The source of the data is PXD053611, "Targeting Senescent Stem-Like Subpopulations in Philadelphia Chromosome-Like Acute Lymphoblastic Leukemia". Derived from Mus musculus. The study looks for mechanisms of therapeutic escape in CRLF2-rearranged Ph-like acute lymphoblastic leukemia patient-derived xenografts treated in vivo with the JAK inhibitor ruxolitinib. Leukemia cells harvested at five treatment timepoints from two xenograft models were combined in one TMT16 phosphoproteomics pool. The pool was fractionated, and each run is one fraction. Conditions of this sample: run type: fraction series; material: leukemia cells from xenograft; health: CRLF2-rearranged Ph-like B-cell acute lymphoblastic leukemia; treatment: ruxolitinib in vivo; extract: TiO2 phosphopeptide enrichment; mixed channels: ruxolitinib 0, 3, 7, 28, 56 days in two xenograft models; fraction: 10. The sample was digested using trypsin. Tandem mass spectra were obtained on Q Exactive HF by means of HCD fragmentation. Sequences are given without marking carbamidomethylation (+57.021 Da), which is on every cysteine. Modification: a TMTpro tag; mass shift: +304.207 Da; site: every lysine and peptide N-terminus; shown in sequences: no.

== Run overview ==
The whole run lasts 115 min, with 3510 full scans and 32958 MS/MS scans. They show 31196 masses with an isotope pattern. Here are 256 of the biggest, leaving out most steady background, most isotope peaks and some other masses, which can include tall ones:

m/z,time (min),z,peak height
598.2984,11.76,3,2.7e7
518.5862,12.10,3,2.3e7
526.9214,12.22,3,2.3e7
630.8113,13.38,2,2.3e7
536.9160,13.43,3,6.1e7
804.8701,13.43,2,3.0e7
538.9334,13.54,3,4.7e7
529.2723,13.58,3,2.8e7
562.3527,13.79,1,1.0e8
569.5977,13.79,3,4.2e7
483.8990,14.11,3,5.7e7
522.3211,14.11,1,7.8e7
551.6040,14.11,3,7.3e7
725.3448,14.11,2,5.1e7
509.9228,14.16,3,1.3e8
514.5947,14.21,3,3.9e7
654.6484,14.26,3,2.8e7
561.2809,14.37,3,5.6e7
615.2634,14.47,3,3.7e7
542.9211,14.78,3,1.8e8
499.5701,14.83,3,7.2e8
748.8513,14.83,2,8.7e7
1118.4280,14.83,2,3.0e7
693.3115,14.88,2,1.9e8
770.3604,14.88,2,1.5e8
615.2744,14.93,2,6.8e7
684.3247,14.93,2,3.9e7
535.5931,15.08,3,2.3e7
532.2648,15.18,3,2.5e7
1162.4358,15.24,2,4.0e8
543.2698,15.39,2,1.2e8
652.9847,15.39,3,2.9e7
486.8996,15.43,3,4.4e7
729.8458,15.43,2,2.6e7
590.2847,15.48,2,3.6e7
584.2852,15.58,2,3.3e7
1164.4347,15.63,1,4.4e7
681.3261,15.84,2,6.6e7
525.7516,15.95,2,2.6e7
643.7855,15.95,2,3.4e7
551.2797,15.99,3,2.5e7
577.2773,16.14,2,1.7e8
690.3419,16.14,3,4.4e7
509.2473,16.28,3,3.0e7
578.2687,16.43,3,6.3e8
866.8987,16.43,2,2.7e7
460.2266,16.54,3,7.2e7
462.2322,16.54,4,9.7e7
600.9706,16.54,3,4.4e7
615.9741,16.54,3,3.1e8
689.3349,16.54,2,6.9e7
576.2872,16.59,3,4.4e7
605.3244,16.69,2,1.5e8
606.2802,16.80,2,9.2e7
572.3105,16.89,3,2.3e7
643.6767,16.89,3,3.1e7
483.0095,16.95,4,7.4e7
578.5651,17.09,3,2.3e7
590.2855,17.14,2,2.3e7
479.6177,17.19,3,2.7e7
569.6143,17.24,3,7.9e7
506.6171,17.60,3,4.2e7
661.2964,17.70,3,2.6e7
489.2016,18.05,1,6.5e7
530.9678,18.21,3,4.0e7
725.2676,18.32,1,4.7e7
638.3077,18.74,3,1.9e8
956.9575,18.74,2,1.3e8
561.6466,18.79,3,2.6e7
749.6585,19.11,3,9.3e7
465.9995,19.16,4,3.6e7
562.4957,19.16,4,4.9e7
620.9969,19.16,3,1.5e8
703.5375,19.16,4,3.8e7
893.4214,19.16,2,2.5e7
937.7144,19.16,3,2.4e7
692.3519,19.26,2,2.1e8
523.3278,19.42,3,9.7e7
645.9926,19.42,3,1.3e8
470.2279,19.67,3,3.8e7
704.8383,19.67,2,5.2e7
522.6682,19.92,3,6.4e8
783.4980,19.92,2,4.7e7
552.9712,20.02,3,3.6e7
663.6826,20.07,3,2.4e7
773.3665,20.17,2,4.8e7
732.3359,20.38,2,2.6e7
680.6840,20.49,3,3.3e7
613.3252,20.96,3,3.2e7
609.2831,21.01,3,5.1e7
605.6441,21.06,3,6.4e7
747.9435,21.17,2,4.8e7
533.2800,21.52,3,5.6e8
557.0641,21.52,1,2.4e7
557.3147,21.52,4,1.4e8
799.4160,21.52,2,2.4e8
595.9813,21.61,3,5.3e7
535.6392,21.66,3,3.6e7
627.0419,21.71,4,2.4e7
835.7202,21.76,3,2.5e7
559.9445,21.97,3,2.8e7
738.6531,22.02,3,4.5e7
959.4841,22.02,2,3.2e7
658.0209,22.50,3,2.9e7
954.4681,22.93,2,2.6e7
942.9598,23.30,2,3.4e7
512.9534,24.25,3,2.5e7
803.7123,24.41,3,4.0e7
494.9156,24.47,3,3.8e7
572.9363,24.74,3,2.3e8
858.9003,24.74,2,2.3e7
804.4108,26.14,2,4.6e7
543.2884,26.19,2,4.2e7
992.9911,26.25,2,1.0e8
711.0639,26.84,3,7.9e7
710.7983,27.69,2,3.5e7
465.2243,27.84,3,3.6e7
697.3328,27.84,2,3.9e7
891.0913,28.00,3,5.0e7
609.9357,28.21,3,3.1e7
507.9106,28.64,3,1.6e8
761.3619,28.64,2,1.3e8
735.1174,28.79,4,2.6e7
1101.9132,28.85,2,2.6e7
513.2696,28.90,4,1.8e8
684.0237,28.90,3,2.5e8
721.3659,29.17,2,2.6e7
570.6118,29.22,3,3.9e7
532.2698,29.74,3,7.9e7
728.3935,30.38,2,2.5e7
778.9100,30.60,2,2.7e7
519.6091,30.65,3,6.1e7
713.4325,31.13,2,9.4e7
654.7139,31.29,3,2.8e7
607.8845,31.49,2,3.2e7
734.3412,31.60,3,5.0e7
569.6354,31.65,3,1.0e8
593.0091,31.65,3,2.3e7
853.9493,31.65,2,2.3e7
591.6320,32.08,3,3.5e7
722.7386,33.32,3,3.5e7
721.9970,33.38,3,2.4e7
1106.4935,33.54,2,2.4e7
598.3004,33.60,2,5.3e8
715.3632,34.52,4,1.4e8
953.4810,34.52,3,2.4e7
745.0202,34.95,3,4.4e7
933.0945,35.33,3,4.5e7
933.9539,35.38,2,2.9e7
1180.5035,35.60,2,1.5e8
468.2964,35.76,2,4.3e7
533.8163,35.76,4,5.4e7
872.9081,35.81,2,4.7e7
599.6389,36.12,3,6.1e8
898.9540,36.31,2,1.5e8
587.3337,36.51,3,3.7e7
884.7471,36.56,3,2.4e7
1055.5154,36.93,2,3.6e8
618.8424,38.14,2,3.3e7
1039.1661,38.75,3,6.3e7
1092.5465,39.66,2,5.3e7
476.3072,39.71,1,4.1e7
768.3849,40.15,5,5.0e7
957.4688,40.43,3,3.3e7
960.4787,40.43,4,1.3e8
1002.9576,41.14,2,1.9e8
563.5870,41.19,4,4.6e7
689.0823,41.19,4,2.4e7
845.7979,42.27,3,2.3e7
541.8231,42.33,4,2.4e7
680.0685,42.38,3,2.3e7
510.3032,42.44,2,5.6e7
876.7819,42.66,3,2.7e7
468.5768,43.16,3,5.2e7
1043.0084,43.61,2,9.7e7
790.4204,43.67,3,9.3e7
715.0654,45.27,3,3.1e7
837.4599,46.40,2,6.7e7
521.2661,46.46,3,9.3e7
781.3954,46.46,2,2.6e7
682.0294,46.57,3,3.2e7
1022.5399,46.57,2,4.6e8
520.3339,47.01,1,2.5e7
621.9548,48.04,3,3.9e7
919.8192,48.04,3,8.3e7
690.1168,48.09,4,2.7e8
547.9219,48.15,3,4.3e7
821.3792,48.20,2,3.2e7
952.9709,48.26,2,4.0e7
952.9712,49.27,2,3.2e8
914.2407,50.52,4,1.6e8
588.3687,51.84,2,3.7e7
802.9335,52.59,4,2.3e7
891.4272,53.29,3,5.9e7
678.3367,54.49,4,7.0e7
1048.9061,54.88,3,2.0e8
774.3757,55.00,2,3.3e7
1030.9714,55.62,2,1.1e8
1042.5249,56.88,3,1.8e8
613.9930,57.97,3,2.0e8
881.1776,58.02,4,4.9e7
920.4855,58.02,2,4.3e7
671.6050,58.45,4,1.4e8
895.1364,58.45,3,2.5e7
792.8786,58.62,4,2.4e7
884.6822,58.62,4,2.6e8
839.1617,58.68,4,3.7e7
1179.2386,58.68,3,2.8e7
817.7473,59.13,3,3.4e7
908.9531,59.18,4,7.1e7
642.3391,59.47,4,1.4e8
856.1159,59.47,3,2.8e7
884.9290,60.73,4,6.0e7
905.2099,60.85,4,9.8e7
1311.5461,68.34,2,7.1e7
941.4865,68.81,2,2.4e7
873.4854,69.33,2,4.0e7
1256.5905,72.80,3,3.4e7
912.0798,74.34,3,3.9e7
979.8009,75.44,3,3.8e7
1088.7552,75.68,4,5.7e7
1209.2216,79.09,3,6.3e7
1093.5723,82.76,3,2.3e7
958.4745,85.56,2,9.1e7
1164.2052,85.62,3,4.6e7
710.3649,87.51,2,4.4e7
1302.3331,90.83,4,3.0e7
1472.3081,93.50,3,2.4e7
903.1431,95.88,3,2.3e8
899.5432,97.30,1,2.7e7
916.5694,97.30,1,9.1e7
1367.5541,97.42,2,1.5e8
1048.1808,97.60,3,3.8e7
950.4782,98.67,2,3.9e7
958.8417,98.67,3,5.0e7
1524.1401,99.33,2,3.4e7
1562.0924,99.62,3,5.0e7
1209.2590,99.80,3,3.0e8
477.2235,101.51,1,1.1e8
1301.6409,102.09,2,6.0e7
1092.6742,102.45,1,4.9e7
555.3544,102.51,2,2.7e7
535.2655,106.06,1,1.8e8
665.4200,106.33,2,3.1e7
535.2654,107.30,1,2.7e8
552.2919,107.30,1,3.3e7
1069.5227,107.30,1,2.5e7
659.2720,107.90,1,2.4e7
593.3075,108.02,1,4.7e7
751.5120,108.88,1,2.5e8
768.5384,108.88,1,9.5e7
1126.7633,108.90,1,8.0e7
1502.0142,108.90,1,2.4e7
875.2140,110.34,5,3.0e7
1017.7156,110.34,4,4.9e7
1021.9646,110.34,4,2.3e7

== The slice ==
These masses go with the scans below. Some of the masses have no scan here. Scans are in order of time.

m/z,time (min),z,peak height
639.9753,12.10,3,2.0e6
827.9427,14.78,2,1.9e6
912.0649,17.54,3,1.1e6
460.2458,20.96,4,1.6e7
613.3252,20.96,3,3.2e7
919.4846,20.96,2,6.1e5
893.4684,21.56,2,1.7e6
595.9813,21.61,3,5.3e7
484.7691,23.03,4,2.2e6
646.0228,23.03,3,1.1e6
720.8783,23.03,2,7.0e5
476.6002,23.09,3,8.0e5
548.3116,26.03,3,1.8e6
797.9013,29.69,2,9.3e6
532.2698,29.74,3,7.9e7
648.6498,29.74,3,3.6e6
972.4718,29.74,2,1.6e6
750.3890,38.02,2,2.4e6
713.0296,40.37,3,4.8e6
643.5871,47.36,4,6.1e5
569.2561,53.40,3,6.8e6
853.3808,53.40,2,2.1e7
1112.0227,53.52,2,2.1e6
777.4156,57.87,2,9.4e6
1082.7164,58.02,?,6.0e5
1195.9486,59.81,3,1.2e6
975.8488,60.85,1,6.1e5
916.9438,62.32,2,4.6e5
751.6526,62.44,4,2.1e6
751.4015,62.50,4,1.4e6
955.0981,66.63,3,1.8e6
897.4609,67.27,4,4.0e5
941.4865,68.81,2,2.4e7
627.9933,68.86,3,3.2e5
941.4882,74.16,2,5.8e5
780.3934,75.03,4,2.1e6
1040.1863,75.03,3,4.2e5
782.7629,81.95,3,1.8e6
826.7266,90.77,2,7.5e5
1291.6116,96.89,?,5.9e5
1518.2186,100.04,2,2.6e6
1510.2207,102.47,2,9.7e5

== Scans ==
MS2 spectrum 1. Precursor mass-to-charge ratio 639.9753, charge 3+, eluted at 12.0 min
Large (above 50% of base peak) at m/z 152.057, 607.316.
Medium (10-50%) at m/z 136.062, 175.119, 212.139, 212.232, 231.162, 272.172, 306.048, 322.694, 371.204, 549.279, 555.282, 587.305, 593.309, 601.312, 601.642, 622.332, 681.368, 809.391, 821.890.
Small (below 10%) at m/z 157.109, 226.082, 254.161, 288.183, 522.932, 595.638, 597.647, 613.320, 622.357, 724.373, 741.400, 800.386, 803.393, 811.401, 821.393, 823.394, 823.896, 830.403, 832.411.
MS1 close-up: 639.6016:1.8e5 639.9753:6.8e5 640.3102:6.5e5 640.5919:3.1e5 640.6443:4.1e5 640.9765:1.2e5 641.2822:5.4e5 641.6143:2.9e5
Peak annotations: 157.109 -> y1-H2O, 175.119 -> y1, 231.162 -> b1²⁺, 254.161 -> y2-H2O, 272.172 -> y2, 288.183 -> b2²⁺, 322.694 -> b3-H3PO4²⁺, 371.204 -> y6²⁺, 607.316 -> precursor-H3PO4³⁺, 724.373 -> y6-NH3, 741.400 -> y6, 811.401 -> y7-NH3
Likeliest peptide: RNS[Phospho]SSSSSPSERPR [0.65] / RNSSSSSS[Phospho]PSERPR [0.05] / RNSS[Phospho]SSSSPSERPR [0.05] / RNSSS[Phospho]SSSPSERPR [0.05]
The fragments leave the site open.

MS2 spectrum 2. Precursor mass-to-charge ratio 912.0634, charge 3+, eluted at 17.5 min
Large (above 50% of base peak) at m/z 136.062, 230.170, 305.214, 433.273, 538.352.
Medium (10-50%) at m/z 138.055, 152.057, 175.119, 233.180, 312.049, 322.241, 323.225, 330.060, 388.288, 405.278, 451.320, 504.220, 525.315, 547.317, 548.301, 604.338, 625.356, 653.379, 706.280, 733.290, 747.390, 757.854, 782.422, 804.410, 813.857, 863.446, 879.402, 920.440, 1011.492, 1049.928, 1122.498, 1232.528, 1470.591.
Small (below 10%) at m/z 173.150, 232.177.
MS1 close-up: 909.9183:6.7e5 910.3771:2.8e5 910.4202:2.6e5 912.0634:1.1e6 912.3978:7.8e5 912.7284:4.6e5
Peak annotations: 305.214 -> whole tag, 405.278 -> a1, 433.273 -> b1, 451.320 -> y1, 538.352 -> y2, 547.317 -> b2, 604.338 -> b3, 653.379 -> y3, 757.854 -> y10-H3PO4²⁺, 782.422 -> y4, 879.402 -> precursor-H3PO4³⁺, 920.440 -> b6, 1011.492 -> y6, 1049.928 -> b16-H3PO4²⁺, 1122.498 -> b8
Likeliest peptide: QNGSNDSDRYS[Phospho]DNDEDSK [0.90] / QNGSNDSDRY[Phospho]SDNDEDSK [0.05]
The fragments leave the site open.

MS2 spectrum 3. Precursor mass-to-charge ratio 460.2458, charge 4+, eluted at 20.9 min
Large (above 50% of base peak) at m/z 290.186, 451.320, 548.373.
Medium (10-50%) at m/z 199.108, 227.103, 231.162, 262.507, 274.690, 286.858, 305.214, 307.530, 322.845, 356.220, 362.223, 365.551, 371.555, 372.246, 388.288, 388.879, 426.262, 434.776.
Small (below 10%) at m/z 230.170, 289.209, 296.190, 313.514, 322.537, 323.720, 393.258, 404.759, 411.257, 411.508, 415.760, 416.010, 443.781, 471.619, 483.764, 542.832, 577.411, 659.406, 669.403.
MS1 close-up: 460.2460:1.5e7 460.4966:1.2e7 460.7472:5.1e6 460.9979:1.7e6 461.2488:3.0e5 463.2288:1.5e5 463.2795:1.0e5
Peak annotations: 231.162 -> b1²⁺, 274.690 -> y2²⁺, 305.214 -> whole tag, 393.258 -> b4-H3PO4²⁺, 451.320 -> y1, 483.764 -> b5-H3PO4²⁺, 548.373 -> y2, 659.406 -> y3-H2O
Likeliest peptide: RVS[Phospho]RT[Phospho]PEPK [0.99]

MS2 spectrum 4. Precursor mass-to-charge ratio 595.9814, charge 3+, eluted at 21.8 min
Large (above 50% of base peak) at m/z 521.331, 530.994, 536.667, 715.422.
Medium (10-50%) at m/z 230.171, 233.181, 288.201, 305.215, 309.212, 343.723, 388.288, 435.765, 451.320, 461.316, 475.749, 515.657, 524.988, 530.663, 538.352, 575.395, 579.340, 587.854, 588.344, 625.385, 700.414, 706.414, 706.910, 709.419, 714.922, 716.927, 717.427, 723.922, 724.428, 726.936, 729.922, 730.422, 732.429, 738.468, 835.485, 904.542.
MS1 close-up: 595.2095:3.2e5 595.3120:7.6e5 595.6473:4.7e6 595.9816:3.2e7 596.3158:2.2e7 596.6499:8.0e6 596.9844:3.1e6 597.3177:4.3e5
Peak annotations: 305.215 -> whole tag, 309.212 -> b2²⁺, 343.723 -> b3-H3PO4²⁺, 451.320 -> y1, 461.316 -> b1, 475.749 -> b5-H3PO4²⁺, 538.352 -> y2, 625.385 -> y3, 738.468 -> y4, 904.542 -> y6-H3PO4
Likeliest peptide: RRS[Phospho]PS[Phospho]LSSK [0.99]

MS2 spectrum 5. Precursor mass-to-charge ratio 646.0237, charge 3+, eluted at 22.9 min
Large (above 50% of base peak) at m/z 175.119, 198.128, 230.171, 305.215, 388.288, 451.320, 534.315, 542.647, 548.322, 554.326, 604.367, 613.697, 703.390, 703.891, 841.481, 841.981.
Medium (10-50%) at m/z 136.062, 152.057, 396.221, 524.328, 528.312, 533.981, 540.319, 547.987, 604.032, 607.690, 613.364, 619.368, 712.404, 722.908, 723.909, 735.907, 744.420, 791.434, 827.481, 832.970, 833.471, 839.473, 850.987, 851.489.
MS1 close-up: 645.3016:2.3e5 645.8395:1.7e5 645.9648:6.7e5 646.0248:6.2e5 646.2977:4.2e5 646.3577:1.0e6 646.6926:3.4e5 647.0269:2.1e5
Peak annotations: 305.215 -> whole tag, 396.221 -> b5-H3PO4²⁺, 451.320 -> y1, 524.328 -> y6²⁺, 613.364 -> precursor-H3PO4³⁺, 613.697 -> precursor-H3PO4³⁺+i, 723.909 -> y10-H3PO4²⁺, 791.434 -> b5-H3PO4
Likeliest peptide: SSRSS[Phospho]PELTRK [0.60] / SS[Phospho]RSSPELTRK [0.10] / S[Phospho]SRSSPELTRK [0.10] / SSRS[Phospho]SPELTRK [0.05]
The fragments leave the site open.

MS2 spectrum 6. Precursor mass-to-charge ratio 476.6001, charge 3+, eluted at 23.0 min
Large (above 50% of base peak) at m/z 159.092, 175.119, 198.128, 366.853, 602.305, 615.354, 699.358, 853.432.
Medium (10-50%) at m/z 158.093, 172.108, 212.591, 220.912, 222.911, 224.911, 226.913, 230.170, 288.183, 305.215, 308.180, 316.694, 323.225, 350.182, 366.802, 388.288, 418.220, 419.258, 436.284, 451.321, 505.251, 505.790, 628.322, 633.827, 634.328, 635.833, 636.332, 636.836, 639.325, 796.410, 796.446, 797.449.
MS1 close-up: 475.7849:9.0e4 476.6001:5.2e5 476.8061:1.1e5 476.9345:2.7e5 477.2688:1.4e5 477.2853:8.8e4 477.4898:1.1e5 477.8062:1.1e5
Peak annotations: 158.093 -> y1-NH3, 159.092 -> imm W, 175.119 -> y1, 288.183 -> b2²⁺, 305.215 -> whole tag, 308.180 -> b3-NH3²⁺, 316.694 -> b3²⁺, 350.182 -> y6²⁺, 418.220 -> y3, 419.258 -> b1, 505.251 -> y4, 505.790 -> b7²⁺, 602.305 -> y5, 615.354 -> b3-NH3, 699.358 -> y6, 796.410 -> y7, 853.432 -> y8
Likeliest peptide: NRGPPPSWGR [0.99]

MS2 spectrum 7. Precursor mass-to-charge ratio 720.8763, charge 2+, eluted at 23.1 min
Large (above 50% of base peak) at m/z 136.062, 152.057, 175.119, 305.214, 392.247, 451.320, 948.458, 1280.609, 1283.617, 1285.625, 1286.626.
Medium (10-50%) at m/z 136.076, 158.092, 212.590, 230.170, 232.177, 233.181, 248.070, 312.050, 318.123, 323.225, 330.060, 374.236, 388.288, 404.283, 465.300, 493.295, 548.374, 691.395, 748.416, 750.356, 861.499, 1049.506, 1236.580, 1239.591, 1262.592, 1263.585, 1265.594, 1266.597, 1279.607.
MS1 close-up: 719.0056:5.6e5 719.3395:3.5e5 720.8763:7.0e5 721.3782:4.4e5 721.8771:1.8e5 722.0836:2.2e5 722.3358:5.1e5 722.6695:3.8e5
Peak annotations: 158.092 -> y1-NH3, 175.119 -> y1, 305.214 -> whole tag, 318.123 -> y2-NH3, 392.247 -> b1, 465.300 -> a2, 493.295 -> b2, 691.395 -> b4, 748.416 -> b5, 750.356 -> y7, 861.499 -> b6, 948.458 -> y9, 1049.506 -> y10
Likeliest peptide: STPTGISASCR [0.99]

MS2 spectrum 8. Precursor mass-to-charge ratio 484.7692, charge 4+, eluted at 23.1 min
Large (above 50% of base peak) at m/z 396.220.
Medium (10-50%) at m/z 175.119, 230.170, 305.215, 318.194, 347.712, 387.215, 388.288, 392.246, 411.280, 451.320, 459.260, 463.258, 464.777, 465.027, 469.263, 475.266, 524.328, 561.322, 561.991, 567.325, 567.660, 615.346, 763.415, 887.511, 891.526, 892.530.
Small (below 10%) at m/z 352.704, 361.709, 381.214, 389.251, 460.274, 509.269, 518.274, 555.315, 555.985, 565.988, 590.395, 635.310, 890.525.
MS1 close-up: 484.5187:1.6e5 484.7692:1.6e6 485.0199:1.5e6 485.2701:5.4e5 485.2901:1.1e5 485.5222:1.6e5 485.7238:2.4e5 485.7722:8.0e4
Peak annotations: 305.215 -> whole tag, 318.194 -> b3²⁺, 352.704 -> b4-H2O²⁺, 361.709 -> b4²⁺, 392.246 -> b1, 396.220 -> b5-H3PO4²⁺, 411.280 -> y4²⁺, 451.320 -> y1, 460.274 -> precursor-H3PO4⁴⁺, 509.269 -> b7-H3PO4²⁺, 524.328 -> y6²⁺, 590.395 -> y2-NH3
Likeliest peptide: SSRSS[Phospho]PELTRK [0.90] / SSRS[Phospho]SPELTRK [0.05]
The fragments leave the site open.

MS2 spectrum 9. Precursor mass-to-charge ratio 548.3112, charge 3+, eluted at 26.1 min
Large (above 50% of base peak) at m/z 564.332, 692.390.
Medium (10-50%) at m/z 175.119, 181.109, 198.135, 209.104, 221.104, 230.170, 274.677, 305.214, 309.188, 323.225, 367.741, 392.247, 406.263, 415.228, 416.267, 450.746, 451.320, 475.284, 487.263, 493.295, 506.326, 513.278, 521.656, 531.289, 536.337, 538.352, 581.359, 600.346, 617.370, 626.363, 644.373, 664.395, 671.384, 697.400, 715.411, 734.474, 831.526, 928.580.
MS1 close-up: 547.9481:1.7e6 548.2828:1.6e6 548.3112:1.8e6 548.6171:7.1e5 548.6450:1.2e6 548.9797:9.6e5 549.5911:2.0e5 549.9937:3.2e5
Peak annotations: 274.677 -> b2²⁺, 305.214 -> whole tag, 309.188 -> b3-H3PO4²⁺, 367.741 -> y4²⁺, 392.247 -> b1, 416.267 -> y5²⁺, 451.320 -> y1, 538.352 -> y2, 617.370 -> b3-H3PO4, 734.474 -> y4, 831.526 -> y5, 928.580 -> y6
Likeliest peptide: SRS[Phospho]PPPVSK [0.99]

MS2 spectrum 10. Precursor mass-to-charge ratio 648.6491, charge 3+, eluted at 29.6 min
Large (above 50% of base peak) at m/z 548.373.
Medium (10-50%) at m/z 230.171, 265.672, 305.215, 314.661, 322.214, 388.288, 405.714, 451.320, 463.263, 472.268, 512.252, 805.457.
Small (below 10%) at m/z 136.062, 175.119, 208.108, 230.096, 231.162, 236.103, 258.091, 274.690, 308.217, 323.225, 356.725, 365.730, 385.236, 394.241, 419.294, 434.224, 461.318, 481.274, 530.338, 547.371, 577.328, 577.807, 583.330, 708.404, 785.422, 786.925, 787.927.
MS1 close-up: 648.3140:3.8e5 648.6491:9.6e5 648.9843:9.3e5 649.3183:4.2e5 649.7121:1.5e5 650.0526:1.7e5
Peak annotations: 230.096 -> internal-PC-CO, 231.162 -> b1²⁺, 258.091 -> internal-PC, 265.672 -> b2-H3PO4²⁺, 274.690 -> y2²⁺, 305.215 -> whole tag, 314.661 -> b2²⁺, 322.214 -> b3-H3PO4²⁺, 405.714 -> b4-H3PO4²⁺, 434.224 -> b5-H3PO4²⁺, 451.320 -> y1, 461.318 -> b1, 530.338 -> b2-H3PO4, 548.373 -> y2, 708.404 -> y3, 805.457 -> y4
Likeliest peptide: RS[Phospho]LS[Phospho]GSSPCPK [0.45] / RS[Phospho]LSGSS[Phospho]PCPK [0.40] / RS[Phospho]LSGS[Phospho]SPCPK [0.15]
The fragments leave the site open.

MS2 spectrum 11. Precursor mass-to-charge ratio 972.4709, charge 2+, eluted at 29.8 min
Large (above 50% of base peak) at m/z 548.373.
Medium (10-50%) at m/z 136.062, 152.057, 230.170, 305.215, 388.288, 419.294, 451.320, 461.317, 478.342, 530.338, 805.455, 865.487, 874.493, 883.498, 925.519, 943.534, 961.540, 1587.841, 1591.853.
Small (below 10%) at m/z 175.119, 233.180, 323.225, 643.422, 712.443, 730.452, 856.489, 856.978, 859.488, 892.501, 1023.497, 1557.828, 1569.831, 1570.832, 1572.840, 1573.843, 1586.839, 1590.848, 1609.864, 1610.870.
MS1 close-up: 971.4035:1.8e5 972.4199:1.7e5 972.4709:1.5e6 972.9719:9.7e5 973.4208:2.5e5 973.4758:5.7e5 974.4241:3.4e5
Peak annotations: 305.215 -> whole tag, 451.320 -> y1, 461.317 -> b1, 530.338 -> b2-H3PO4, 548.373 -> y2, 643.422 -> b3-H3PO4, 730.452 -> b4-H3PO4, 805.455 -> y4
Likeliest peptide: RS[Phospho]LSGS[Phospho]SPCPK [0.50] / RS[Phospho]LSGSS[Phospho]PCPK [0.15] / RSLS[Phospho]GS[Phospho]SPCPK [0.15] / RSLS[Phospho]GSS[Phospho]PCPK [0.05]
The fragments leave the site open.

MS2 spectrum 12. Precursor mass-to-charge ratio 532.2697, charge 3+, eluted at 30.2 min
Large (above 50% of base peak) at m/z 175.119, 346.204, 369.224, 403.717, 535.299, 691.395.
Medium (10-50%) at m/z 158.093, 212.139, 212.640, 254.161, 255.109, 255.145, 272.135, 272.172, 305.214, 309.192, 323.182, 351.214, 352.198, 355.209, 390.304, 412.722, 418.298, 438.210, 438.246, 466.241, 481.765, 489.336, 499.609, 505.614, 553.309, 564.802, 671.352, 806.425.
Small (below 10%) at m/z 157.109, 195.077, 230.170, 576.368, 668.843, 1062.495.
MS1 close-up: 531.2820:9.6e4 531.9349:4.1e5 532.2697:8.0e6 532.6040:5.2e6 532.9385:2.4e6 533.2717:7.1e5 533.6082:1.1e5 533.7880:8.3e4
Peak annotations: 157.109 -> y1-H2O, 158.093 -> y1-NH3, 175.119 -> y1, 254.161 -> y2-H2O, 255.145 -> y2-NH3, 272.135 -> internal-DR, 272.172 -> y2, 305.214 -> whole tag, 346.204 -> y6-H3PO4²⁺, 351.214 -> y3-H2O, 352.198 -> y3-NH3, 369.224 -> y3, 390.304 -> a1, 403.717 -> y7-H3PO4²⁺, 418.298 -> b1, 438.246 -> y4-H3PO4, 481.765 -> b6²⁺, 489.336 -> b2, 499.609 -> precursor-H3PO4³⁺, 535.299 -> y5-H3PO4, 564.802 -> b8-H3PO4²⁺, 576.368 -> b3, 691.395 -> b4, 806.425 -> b5
Likeliest peptide: LASDDRPS[Phospho]PPR [0.99]

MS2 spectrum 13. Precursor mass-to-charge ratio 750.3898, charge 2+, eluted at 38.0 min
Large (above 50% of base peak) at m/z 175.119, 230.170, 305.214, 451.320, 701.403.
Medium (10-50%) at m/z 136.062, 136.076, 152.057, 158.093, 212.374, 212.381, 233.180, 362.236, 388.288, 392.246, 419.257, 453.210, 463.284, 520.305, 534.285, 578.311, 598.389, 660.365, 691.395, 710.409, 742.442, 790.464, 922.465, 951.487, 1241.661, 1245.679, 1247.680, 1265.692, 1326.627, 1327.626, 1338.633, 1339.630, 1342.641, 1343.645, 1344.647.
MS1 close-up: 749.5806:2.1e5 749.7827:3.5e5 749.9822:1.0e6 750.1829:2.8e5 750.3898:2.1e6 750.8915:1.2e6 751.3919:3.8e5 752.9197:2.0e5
Peak annotations: 136.076 -> imm Y, 158.093 -> y1-NH3, 175.119 -> y1, 305.214 -> whole tag, 392.246 -> b1, 453.210 -> y3, 578.311 -> b3, 691.395 -> b4, 790.464 -> b5, 922.465 -> y7
Likeliest peptide: SGEIVQEYDR [0.99]

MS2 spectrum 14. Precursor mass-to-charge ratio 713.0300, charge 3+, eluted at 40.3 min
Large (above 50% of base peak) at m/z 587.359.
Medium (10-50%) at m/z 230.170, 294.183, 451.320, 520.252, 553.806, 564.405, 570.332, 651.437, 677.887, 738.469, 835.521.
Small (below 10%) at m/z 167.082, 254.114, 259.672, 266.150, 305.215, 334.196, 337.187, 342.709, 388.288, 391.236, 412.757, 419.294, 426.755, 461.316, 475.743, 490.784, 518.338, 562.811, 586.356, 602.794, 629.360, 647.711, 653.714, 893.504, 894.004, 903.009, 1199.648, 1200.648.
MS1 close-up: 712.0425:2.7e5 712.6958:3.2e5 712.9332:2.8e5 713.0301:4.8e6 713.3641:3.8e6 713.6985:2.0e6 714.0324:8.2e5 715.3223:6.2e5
Peak annotations: 259.672 -> b2²⁺, 266.150 -> internal-PPA, 294.183 -> b3-H3PO4²⁺, 305.215 -> whole tag, 337.187 -> internal-PPAA, 342.709 -> b4-H3PO4²⁺, 391.236 -> b5-H3PO4²⁺, 426.755 -> b6-H3PO4²⁺, 451.320 -> y1, 461.316 -> b1, 475.743 -> b6²⁺, 490.784 -> b8-H3PO4²⁺, 518.338 -> b2, 564.405 -> y2, 587.359 -> b3-H3PO4, 602.794 -> b10-H3PO4²⁺, 629.360 -> y11-H3PO4²⁺, 651.437 -> y3, 677.887 -> y12-H3PO4²⁺, 738.469 -> y4, 835.521 -> y5
Likeliest peptide: RGS[Phospho]PPAAGGS[Phospho]PSSLK [0.99]

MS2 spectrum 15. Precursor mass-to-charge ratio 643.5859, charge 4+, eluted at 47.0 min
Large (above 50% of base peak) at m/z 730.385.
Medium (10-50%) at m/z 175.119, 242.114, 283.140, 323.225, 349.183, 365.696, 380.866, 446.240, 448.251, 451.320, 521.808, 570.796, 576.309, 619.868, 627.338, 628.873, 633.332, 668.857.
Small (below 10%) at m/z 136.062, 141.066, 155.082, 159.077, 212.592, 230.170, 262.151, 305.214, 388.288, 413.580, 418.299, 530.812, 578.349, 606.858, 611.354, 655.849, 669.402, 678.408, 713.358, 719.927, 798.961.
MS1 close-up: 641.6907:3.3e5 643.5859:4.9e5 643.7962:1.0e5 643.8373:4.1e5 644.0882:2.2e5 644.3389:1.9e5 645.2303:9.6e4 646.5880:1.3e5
Peak annotations: 141.066 -> internal-TG-H2O, 155.082 -> internal-PG, 159.077 -> internal-TG, 175.119 -> y1, 262.151 -> y2, 283.140 -> internal-PGQ, 305.214 -> whole tag, 349.183 -> y3, 365.696 -> y7²⁺, 380.866 -> b6³⁺, 448.251 -> y4, 521.808 -> b6-H3PO4²⁺, 570.796 -> b6²⁺, 576.309 -> y5, 578.349 -> b7-H3PO4²⁺, 627.338 -> b7²⁺, 628.873 -> b8-H3PO4²⁺, 633.332 -> y6, 668.857 -> b8-H2O²⁺, 678.408 -> b9-H3PO4²⁺, 713.358 -> y7-NH3, 730.385 -> y7
Likeliest peptide: RRS[Phospho]IQDLTVTGTEPGQVSSR [0.99]

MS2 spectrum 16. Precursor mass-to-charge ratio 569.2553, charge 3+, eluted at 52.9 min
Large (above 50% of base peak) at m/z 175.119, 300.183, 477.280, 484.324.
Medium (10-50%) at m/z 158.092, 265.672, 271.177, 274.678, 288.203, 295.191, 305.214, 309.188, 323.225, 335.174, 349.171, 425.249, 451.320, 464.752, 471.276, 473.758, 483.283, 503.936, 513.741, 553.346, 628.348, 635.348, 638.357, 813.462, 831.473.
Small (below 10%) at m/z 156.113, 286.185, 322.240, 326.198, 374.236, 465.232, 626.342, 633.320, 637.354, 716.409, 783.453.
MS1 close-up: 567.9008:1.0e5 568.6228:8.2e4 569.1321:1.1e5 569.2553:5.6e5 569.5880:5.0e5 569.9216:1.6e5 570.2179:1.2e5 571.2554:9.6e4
Peak annotations: 158.092 -> y1-NH3, 175.119 -> y1, 305.214 -> whole tag, 633.320 -> y5
Likeliest peptide: SLS[Phospho]PS[Phospho]HLTEDR [0.40] / S[Phospho]LSPS[Phospho]HLTEDR [0.10]
The fragments leave the site open.

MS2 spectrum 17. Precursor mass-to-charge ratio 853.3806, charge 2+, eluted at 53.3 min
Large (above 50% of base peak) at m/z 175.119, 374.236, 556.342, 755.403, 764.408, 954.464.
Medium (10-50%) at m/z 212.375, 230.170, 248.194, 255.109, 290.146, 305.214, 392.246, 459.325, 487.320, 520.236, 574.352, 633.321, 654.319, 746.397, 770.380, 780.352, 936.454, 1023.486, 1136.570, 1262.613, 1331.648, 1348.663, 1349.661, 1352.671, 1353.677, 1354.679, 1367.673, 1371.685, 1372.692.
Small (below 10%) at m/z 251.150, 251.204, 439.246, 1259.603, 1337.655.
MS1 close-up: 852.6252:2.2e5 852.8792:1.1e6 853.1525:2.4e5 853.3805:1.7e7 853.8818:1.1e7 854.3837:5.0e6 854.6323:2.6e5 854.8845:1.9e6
Peak annotations: 175.119 -> y1, 290.146 -> y2, 305.214 -> whole tag, 487.320 -> b2-H3PO4, 520.236 -> y4, 633.321 -> y5, 654.319 -> b3-H3PO4, 770.380 -> y6, 936.454 -> y8-H2O, 954.464 -> y8, 1023.486 -> y9-H3PO4, 1136.570 -> y10-H3PO4
Likeliest peptide: S[Phospho]LS[Phospho]PSHLTEDR [0.55] / S[Phospho]LSPS[Phospho]HLTEDR [0.40]
The fragments leave the site open.

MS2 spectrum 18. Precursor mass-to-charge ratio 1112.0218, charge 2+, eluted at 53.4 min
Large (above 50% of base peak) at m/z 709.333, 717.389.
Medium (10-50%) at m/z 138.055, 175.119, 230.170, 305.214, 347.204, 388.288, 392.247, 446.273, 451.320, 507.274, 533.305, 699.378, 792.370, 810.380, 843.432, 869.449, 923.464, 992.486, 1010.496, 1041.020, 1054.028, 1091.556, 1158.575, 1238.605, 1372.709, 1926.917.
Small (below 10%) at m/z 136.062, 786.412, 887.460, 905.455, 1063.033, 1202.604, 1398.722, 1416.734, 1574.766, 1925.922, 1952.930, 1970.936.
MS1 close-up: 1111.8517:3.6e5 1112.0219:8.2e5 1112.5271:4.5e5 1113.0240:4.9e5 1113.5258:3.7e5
Peak annotations: 175.119 -> y1, 305.214 -> whole tag, 347.204 -> y3, 392.247 -> b1, 446.273 -> y4, 507.274 -> b2, 533.305 -> y5, 699.378 -> y7-H2O, 709.333 -> b4, 717.389 -> y7, 786.412 -> y8-H3PO4, 792.370 -> b5-H2O, 810.380 -> b5, 887.460 -> y9-H3PO4, 905.455 -> b6-H2O, 923.464 -> b6, 992.486 -> b7-H2O, 1010.496 -> b7, 1063.033 -> precursor-H3PO4²⁺, 1091.556 -> b8-H2O, 1202.604 -> y12-H3PO4, 1238.605 -> b9, 1416.734 -> y14-H3PO4
Likeliest peptide: SDSDTLSVETS[Phospho]PSSVATR [0.95]

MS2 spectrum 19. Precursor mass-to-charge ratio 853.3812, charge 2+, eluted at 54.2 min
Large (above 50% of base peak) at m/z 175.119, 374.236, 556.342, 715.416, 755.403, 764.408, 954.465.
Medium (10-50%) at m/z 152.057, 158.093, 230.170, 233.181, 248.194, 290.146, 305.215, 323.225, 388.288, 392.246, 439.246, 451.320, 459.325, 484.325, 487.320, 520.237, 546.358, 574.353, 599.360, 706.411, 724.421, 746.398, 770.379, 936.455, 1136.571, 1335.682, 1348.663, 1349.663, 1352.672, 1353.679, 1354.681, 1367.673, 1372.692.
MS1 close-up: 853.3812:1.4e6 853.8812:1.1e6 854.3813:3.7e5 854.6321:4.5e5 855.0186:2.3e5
Peak annotations: 158.093 -> y1-NH3, 175.119 -> y1, 290.146 -> y2, 305.215 -> whole tag, 487.320 -> b2-H3PO4, 520.237 -> y4, 574.353 -> b3-H3PO4, 770.379 -> y6, 936.455 -> y8-H3PO4, 1136.571 -> y10-H3PO4
Likeliest peptide: S[Phospho]LSPS[Phospho]HLTEDR [0.60] / S[Phospho]LS[Phospho]PSHLTEDR [0.20] / SLS[Phospho]PS[Phospho]HLTEDR [0.15]
The fragments leave the site open.

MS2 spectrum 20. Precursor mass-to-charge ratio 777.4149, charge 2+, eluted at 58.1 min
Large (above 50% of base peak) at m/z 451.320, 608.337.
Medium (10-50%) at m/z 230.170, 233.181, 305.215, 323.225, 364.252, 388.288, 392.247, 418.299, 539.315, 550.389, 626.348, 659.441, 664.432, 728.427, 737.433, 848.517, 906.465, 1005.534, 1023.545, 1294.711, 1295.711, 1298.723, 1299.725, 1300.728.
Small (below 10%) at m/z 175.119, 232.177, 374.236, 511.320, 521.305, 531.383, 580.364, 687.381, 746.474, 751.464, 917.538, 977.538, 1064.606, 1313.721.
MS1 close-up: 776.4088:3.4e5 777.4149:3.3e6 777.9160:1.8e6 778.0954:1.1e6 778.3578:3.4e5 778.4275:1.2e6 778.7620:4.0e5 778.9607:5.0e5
Peak annotations: 305.215 -> whole tag, 364.252 -> a1, 392.247 -> b1, 451.320 -> y1, 511.320 -> a2, 521.305 -> b2-H2O, 539.315 -> b2, 550.389 -> y2, 608.337 -> b3-H3PO4, 664.432 -> y3, 728.427 -> precursor-H3PO4²⁺, 751.464 -> y4, 848.517 -> y5, 906.465 -> b6-H3PO4, 917.538 -> y6-H3PO4, 1005.534 -> b7-H3PO4, 1064.606 -> y7-H3PO4
Likeliest peptide: SFS[Phospho]PSNVK [0.98]

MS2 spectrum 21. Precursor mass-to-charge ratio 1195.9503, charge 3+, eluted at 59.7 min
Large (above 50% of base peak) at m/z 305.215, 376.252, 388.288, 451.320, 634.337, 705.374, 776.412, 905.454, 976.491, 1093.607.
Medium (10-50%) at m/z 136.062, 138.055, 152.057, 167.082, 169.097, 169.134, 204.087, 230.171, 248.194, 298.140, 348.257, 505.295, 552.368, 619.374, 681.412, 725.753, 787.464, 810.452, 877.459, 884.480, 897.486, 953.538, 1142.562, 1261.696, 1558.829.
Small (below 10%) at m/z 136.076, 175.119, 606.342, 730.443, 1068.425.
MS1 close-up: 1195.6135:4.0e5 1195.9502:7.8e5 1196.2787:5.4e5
Peak annotations: 169.097 -> internal-AP, 298.140 -> internal-EAP, 305.215 -> whole tag, 348.257 -> a1, 376.252 -> b1, 451.320 -> y1, 505.295 -> b2, 552.368 -> y2, 606.342 -> a3, 619.374 -> internal-GEK, 634.337 -> b3, 681.412 -> y3, 705.374 -> b4, 730.443 -> internal-EKPA, 776.412 -> b5, 787.464 -> internal-PAGEK, 810.452 -> y4, 877.459 -> a6, 897.486 -> y5, 905.454 -> b6, 976.491 -> b7, 1093.607 -> y7, 1142.562 -> b9-H3PO4, 1261.696 -> y9, 1558.829 -> y12
Likeliest peptide: AEEAAEAPS[Phospho]PAGEKPAEPAPVSEETK with an M+1 precursor [0.99]

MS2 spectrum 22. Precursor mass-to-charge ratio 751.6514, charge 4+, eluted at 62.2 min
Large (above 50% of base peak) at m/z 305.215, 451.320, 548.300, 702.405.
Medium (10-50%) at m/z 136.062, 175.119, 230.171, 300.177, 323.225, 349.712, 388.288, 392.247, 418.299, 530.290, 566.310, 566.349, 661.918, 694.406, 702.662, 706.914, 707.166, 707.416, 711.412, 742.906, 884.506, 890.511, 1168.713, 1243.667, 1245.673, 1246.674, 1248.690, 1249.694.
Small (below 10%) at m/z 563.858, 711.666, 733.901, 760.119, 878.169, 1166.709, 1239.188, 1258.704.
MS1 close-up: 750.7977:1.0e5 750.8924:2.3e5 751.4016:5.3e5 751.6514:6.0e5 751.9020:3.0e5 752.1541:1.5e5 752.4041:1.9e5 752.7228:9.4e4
Peak annotations: 305.215 -> whole tag, 392.247 -> b1, 451.320 -> y1, 548.300 -> b3-H2O, 563.858 -> y4²⁺, 566.310 -> b3, 566.349 -> y2, 661.918 -> y6²⁺, 694.406 -> y3
Likeliest peptide: SSSPVT[Phospho]ELTARS[Phospho]PVKQDK with an M+1 precursor [0.40] / SSS[Phospho]PVTELTARS[Phospho]PVKQDK with an M+1 precursor [0.25] / SSSPVTELT[Phospho]ARS[Phospho]PVKQDK with an M+1 precursor [0.15]
The fragments leave the site open.

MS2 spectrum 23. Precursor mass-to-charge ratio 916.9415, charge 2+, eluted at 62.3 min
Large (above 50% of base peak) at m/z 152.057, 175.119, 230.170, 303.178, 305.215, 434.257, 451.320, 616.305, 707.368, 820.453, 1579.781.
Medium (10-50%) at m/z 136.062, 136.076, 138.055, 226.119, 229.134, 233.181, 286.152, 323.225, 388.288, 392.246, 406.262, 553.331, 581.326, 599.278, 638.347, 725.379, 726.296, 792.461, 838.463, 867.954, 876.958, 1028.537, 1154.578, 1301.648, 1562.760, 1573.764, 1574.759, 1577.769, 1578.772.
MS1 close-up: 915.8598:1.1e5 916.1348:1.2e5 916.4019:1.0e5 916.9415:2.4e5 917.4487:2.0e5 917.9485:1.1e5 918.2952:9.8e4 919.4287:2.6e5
Peak annotations: 175.119 -> y1, 286.152 -> y2-NH3, 303.178 -> y2, 305.215 -> whole tag, 406.262 -> a1, 434.257 -> b1, 553.331 -> a2, 581.326 -> b2, 599.278 -> y5-NH3, 616.305 -> y5, 638.347 -> b3, 707.368 -> b4-H2O, 725.379 -> b4, 820.453 -> b5-H2O, 838.463 -> b5, 867.954 -> precursor-H3PO4²⁺, 1154.578 -> y11-H3PO4, 1301.648 -> y12-H3PO4
Likeliest peptide: EFGSLPTT[Phospho]PSEQR [0.65] / EFGSLPT[Phospho]TPSEQR [0.35]
The fragments leave the site open.

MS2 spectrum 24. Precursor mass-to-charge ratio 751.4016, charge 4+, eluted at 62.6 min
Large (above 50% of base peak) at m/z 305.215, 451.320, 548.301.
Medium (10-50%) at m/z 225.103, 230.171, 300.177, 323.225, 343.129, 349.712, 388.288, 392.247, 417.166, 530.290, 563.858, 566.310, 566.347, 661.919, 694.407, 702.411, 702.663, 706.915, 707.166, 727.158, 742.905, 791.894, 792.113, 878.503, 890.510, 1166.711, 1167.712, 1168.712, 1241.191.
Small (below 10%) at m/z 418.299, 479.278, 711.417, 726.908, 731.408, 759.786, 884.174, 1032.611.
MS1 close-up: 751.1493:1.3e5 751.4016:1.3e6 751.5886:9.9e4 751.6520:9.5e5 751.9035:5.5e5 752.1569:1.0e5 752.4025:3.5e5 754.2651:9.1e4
Peak annotations: 305.215 -> whole tag, 392.247 -> b1, 451.320 -> y1, 479.278 -> b2, 548.301 -> b3-H2O, 563.858 -> y4²⁺, 566.310 -> b3, 566.347 -> y2, 661.919 -> y6²⁺, 694.407 -> y3, 726.908 -> precursor-H3PO4⁴⁺, 727.158 -> precursor-H3PO4⁴⁺+i, 791.894 -> b12-H3PO4²⁺
Likeliest peptide: SSSPVT[Phospho]ELTARS[Phospho]PVKQDK [0.40] / SSS[Phospho]PVTELTARS[Phospho]PVKQDK [0.35] / SSSPVTELT[Phospho]ARS[Phospho]PVKQDK [0.10]
The fragments leave the site open.

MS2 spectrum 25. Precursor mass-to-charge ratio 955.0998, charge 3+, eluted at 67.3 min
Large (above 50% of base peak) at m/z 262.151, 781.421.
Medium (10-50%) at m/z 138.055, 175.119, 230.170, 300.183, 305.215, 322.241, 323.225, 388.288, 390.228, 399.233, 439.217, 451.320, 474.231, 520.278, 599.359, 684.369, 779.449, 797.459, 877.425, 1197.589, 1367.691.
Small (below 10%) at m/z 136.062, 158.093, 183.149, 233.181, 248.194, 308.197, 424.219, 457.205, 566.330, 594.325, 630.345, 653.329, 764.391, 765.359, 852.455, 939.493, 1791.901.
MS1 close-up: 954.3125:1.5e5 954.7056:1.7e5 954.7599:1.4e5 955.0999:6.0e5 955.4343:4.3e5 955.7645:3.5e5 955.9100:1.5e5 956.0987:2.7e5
Peak annotations: 158.093 -> y1-NH3, 175.119 -> y1, 262.151 -> y2, 305.215 -> whole tag, 308.197 -> internal-PPI, 424.219 -> internal-PPSAA, 457.205 -> y4-NH3, 474.231 -> y4, 520.278 -> internal-PPIPD, 684.369 -> y6, 764.391 -> y7-NH3, 781.421 -> y7, 852.455 -> y8, 939.493 -> y9, 1197.589 -> y12, 1367.691 -> y14
Likeliest peptide: S[Phospho]RS[Phospho]PT[Phospho]PPSAAGLGSNSAPPIPDSR [0.35] / SRS[Phospho]PT[Phospho]PPS[Phospho]AAGLGSNSAPPIPDSR [0.25] / S[Phospho]RS[Phospho]PTPPS[Phospho]AAGLGSNSAPPIPDSR [0.15] / S[Phospho]RSPT[Phospho]PPS[Phospho]AAGLGSNSAPPIPDSR [0.10]
The fragments leave the site open.

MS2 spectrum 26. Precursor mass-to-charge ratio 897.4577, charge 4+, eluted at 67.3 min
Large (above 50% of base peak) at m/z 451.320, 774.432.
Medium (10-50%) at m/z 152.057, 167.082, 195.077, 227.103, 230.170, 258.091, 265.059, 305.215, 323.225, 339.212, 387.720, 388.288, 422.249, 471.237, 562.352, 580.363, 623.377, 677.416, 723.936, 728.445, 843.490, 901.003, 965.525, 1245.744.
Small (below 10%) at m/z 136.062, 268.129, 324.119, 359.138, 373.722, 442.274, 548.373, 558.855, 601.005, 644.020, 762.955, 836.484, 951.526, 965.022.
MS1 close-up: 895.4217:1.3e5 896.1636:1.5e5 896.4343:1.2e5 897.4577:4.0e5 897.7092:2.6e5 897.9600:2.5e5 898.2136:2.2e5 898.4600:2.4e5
Peak annotations: 227.103 -> internal-EP, 258.091 -> internal-PC, 265.059 -> internal-PS[Phospho], 305.215 -> whole tag, 339.212 -> y3²⁺, 359.138 -> internal-PCT, 373.722 -> y4-H3PO4²⁺, 422.249 -> y5-H3PO4²⁺, 442.274 -> b1, 451.320 -> y1, 471.237 -> y5²⁺, 558.855 -> b4²⁺, 562.352 -> y2-H2O, 580.363 -> y2, 601.005 -> b10³⁺, 623.377 -> b5²⁺, 644.020 -> b11³⁺, 677.416 -> y3, 728.445 -> b7²⁺, 762.955 -> b8-H2O²⁺, 836.484 -> b9²⁺, 843.490 -> y5-H3PO4, 901.003 -> b10²⁺, 965.525 -> b11²⁺, 1245.744 -> b5
Likeliest peptide: HIKEEPLSEEEPCTSTAVPS[Phospho]PEK [0.99]

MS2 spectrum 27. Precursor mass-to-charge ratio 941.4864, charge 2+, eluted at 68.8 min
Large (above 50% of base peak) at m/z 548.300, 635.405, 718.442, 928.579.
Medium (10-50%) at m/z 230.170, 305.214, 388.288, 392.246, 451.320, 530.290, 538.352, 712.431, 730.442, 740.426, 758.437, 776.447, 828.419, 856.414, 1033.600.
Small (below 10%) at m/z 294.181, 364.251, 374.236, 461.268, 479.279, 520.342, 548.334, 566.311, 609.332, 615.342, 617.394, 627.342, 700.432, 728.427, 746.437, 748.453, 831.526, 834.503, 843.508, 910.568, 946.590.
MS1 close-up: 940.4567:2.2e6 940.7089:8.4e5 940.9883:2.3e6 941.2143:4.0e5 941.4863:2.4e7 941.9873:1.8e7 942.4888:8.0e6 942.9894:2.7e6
Peak annotations: 305.214 -> whole tag, 364.251 -> a1, 392.246 -> b1, 451.320 -> y1, 461.268 -> b2-H2O, 479.279 -> b2, 520.342 -> y2-H2O, 538.352 -> y2, 548.300 -> b3-H3PO4, 617.394 -> y3-H2O, 635.405 -> y3, 718.442 -> y4-H3PO4, 758.437 -> b5-H3PO4, 828.419 -> a5, 831.526 -> y5-H3PO4, 856.414 -> b5, 928.579 -> y6-H3PO4
Likeliest peptide: SSS[Phospho]PIPLT[Phospho]PSK [0.98]

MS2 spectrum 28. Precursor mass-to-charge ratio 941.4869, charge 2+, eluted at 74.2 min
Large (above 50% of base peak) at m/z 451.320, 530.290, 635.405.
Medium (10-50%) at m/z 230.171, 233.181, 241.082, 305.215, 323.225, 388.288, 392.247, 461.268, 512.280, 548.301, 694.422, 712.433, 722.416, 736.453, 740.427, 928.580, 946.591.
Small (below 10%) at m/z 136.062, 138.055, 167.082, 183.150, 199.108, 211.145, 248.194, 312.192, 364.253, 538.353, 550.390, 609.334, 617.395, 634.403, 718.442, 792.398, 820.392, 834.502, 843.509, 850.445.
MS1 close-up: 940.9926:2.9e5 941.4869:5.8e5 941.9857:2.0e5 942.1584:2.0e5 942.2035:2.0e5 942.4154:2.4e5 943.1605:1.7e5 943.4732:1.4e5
The same precursor as scan 27, but 5 min later. A modification may sit on another residue here, which would move the fragments between the two sites. Shared peaks include that scan's b1, y1, y2 and y3.
Peak annotations: 183.150 -> internal-PI-CO, 199.108 -> internal-TP, 211.145 -> internal-PI, 305.215 -> whole tag, 312.192 -> internal-PLT, 364.253 -> a1, 392.247 -> b1, 451.320 -> y1, 461.268 -> b2-H3PO4, 538.353 -> y2, 617.395 -> y3-H2O, 635.405 -> y3, 718.442 -> y4-H2O, 736.453 -> y4, 928.580 -> y6-H2O, 946.591 -> y6
Likeliest peptide: SS[Phospho]S[Phospho]PIPLTPSK [0.95]

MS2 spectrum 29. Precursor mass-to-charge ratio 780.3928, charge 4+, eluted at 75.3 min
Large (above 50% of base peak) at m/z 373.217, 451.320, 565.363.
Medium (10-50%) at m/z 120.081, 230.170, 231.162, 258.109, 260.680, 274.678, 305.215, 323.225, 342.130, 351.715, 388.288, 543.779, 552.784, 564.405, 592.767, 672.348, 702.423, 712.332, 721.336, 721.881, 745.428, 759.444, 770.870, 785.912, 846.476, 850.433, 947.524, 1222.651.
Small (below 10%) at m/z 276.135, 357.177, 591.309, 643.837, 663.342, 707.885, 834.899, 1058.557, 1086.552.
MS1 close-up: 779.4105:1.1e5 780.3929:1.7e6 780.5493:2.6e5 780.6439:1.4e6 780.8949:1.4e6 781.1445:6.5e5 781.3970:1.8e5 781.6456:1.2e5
Peak annotations: 120.081 -> imm F, 231.162 -> b1²⁺, 258.109 -> internal-QE, 274.678 -> b2²⁺, 276.135 -> internal-FQ, 305.215 -> whole tag, 342.130 -> internal-PED, 351.715 -> y3²⁺, 357.177 -> internal-VQE, 373.217 -> b4-H3PO4²⁺, 451.320 -> y1, 543.779 -> b7-H3PO4²⁺, 565.363 -> y2, 592.767 -> b7²⁺, 643.837 -> b9-H3PO4²⁺, 672.348 -> b10-H3PO4²⁺, 702.423 -> y3, 712.332 -> b10-H2O²⁺, 721.336 -> b10²⁺, 721.881 -> b11-H3PO4²⁺, 745.428 -> b4-H3PO4, 759.444 -> y4, 770.870 -> b11²⁺, 785.912 -> b12-H3PO4²⁺, 834.899 -> b12²⁺, 846.476 -> y5, 850.433 -> b13-H3PO4²⁺, 947.524 -> y6, 1058.557 -> y7-NH3, 1086.552 -> b7-H3PO4, 1222.651 -> y8
Likeliest peptide: RSQS[Phospho]PEDLSGVQEVFQTSGHNK [0.95]

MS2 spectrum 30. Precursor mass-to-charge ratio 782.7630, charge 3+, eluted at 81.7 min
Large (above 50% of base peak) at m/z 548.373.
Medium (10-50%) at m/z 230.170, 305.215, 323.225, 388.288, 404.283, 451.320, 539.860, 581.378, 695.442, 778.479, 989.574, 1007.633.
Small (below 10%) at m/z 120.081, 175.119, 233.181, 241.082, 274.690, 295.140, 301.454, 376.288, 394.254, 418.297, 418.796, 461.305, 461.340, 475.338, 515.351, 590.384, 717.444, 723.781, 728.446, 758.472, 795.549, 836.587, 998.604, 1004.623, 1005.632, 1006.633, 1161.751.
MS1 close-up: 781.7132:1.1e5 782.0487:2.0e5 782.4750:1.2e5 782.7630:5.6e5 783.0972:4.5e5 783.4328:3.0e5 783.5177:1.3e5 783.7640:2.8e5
Peak annotations: 120.081 -> imm F, 274.690 -> y2²⁺, 305.215 -> whole tag, 376.288 -> a1, 404.283 -> b1, 418.796 -> b2²⁺, 451.320 -> y1, 475.338 -> b3²⁺, 539.860 -> b4²⁺, 548.373 -> y2, 581.378 -> b5-H3PO4²⁺, 695.442 -> y3, 778.479 -> y4-H3PO4, 836.587 -> b2, 989.574 -> y6-H3PO4, 1161.751 -> b5-H3PO4
Likeliest peptide: VKLET[Phospho]PNT[Phospho]FPK [0.99]

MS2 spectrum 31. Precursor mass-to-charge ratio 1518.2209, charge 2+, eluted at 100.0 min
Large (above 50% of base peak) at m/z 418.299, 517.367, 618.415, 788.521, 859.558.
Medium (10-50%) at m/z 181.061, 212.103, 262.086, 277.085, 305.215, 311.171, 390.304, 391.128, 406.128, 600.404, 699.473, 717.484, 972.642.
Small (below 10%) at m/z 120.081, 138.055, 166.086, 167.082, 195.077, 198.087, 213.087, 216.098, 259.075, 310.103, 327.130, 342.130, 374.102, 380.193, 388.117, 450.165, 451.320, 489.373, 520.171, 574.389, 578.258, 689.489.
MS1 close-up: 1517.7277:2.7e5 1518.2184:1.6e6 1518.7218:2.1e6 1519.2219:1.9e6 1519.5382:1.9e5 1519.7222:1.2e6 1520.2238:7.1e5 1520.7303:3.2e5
Peak annotations: 120.081 -> imm F, 166.086 -> y1, 198.087 -> internal-SQ-H2O, 212.103 -> internal-NP, 216.098 -> internal-SQ, 259.075 -> internal-M[Oxidation]E-H2O, 262.086 -> internal-NM[Oxidation], 277.085 -> internal-M[Oxidation]E, 305.215 -> whole tag, 311.171 -> internal-PNV, 388.117 -> internal-M[Oxidation]EE-H2O, 390.304 -> a1, 391.128 -> internal-NM[Oxidation]E, 406.128 -> internal-M[Oxidation]EE, 418.299 -> b1, 450.165 -> internal-STNM[Oxidation], 489.373 -> a2, 517.367 -> b2, 520.171 -> internal-NM[Oxidation]EE, 600.404 -> b3-H2O, 618.415 -> b3, 689.489 -> a4, 699.473 -> b4-H2O, 717.484 -> b4, 788.521 -> b5, 859.558 -> b6, 972.642 -> b7
Likeliest peptide: IVTVAAISQDSNPAT[Phospho]PNVSTNM[Oxidation]EEF [0.65] / IVTVAAISQDSNPATPNVS[Phospho]TNM[Oxidation]EEF [0.10] / IVTVAAISQDS[Phospho]NPATPNVSTNM[Oxidation]EEF [0.05]
The fragments leave the site open.

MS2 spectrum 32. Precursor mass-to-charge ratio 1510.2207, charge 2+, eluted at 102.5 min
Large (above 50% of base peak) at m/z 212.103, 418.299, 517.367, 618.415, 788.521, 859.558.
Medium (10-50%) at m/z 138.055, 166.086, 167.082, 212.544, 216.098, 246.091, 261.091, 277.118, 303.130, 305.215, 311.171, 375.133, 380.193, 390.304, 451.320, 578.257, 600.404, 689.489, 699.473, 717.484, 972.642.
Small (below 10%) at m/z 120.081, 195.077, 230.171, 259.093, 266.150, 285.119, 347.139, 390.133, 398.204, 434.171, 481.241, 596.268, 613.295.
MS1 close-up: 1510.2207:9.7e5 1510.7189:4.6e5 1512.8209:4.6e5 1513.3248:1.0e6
Peak annotations: 120.081 -> imm F, 166.086 -> y1, 212.103 -> internal-NP, 216.098 -> internal-SQ, 246.091 -> internal-NM, 259.093 -> internal-EE, 261.091 -> internal-ME, 277.118 -> y2-H2O, 285.119 -> internal-STN-H2O, 303.130 -> internal-STN, 305.215 -> whole tag, 311.171 -> internal-PNV, 347.139 -> internal-TNM, 375.133 -> internal-NME, 390.133 -> internal-MEE, 390.304 -> a1, 398.204 -> internal-PNVS, 418.299 -> b1, 434.171 -> internal-STNM, 517.367 -> b2, 600.404 -> b3-H2O, 613.295 -> internal-PNVSTN, 618.415 -> b3, 689.489 -> a4, 699.473 -> b4-H2O, 717.484 -> b4, 788.521 -> b5, 859.558 -> b6, 972.642 -> b7
Likeliest peptide: IVTVAAISQDSNPAT[Phospho]PNVSTNMEEF [0.70] / IVTVAAISQDSNPATPNVS[Phospho]TNMEEF [0.10] / IVTVAAISQDSNPATPNVST[Phospho]NMEEF [0.05]
The fragments leave the site open.

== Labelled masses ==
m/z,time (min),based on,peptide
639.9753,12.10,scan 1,RNS[Phospho]SSSSSPSERPR (site uncertain)
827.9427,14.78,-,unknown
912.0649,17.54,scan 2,QNGSNDSDRYS[Phospho]DNDEDSK (site uncertain)
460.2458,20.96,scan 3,RVS[Phospho]RT[Phospho]PEPK
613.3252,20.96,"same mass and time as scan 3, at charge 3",RVS[Phospho]RT[Phospho]PEPK
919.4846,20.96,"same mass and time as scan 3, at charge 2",RVS[Phospho]RT[Phospho]PEPK
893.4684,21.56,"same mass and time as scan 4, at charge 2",RRS[Phospho]PS[Phospho]LSSK
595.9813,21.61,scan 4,RRS[Phospho]PS[Phospho]LSSK
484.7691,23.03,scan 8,SSRSS[Phospho]PELTRK (site uncertain)
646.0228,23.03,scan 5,SSRSS[Phospho]PELTRK (site uncertain)
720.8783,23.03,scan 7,STPTGISASCR
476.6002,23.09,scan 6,NRGPPPSWGR
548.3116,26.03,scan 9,SRS[Phospho]PPPVSK
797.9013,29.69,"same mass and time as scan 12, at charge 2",LASDDRPS[Phospho]PPR
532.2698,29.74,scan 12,LASDDRPS[Phospho]PPR
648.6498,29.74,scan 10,RS[Phospho]LS[Phospho]GSSPCPK (site uncertain)
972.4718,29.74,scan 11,RS[Phospho]LSGS[Phospho]SPCPK (site uncertain)
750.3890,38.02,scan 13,SGEIVQEYDR
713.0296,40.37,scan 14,RGS[Phospho]PPAAGGS[Phospho]PSSLK
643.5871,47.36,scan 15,RRS[Phospho]IQDLTVTGTEPGQVSSR
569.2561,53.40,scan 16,SLS[Phospho]PS[Phospho]HLTEDR (only a guess)
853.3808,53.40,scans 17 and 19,S[Phospho]LSPS[Phospho]HLTEDR (site uncertain)
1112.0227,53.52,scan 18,SDSDTLSVETS[Phospho]PSSVATR
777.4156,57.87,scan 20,SFS[Phospho]PSNVK
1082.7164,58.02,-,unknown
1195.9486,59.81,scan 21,AEEAAEAPS[Phospho]PAGEKPAEPAPVSEETK with an M+1 precursor
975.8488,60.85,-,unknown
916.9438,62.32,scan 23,EFGSLPTT[Phospho]PSEQR (site uncertain)
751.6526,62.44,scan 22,SSSPVT[Phospho]ELTARS[Phospho]PVKQDK with an M+1 precursor (only a guess)
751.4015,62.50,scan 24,SSSPVT[Phospho]ELTARS[Phospho]PVKQDK (site uncertain)
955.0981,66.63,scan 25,S[Phospho]RS[Phospho]PT[Phospho]PPSAAGLGSNSAPPIPDSR (site uncertain)
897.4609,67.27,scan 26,HIKEEPLSEEEPCTSTAVPS[Phospho]PEK
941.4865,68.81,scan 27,SSS[Phospho]PIPLT[Phospho]PSK
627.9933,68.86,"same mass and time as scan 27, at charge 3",SSS[Phospho]PIPLT[Phospho]PSK
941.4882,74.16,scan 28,SS[Phospho]S[Phospho]PIPLTPSK
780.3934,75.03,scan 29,RSQS[Phospho]PEDLSGVQEVFQTSGHNK
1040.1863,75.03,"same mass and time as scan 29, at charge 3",RSQS[Phospho]PEDLSGVQEVFQTSGHNK
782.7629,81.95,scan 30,VKLET[Phospho]PNT[Phospho]FPK
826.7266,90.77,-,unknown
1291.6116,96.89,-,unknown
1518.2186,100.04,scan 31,IVTVAAISQDSNPAT[Phospho]PNVSTNM[Oxidation]EEF (site uncertain)
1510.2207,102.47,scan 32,IVTVAAISQDSNPAT[Phospho]PNVSTNMEEF (site uncertain)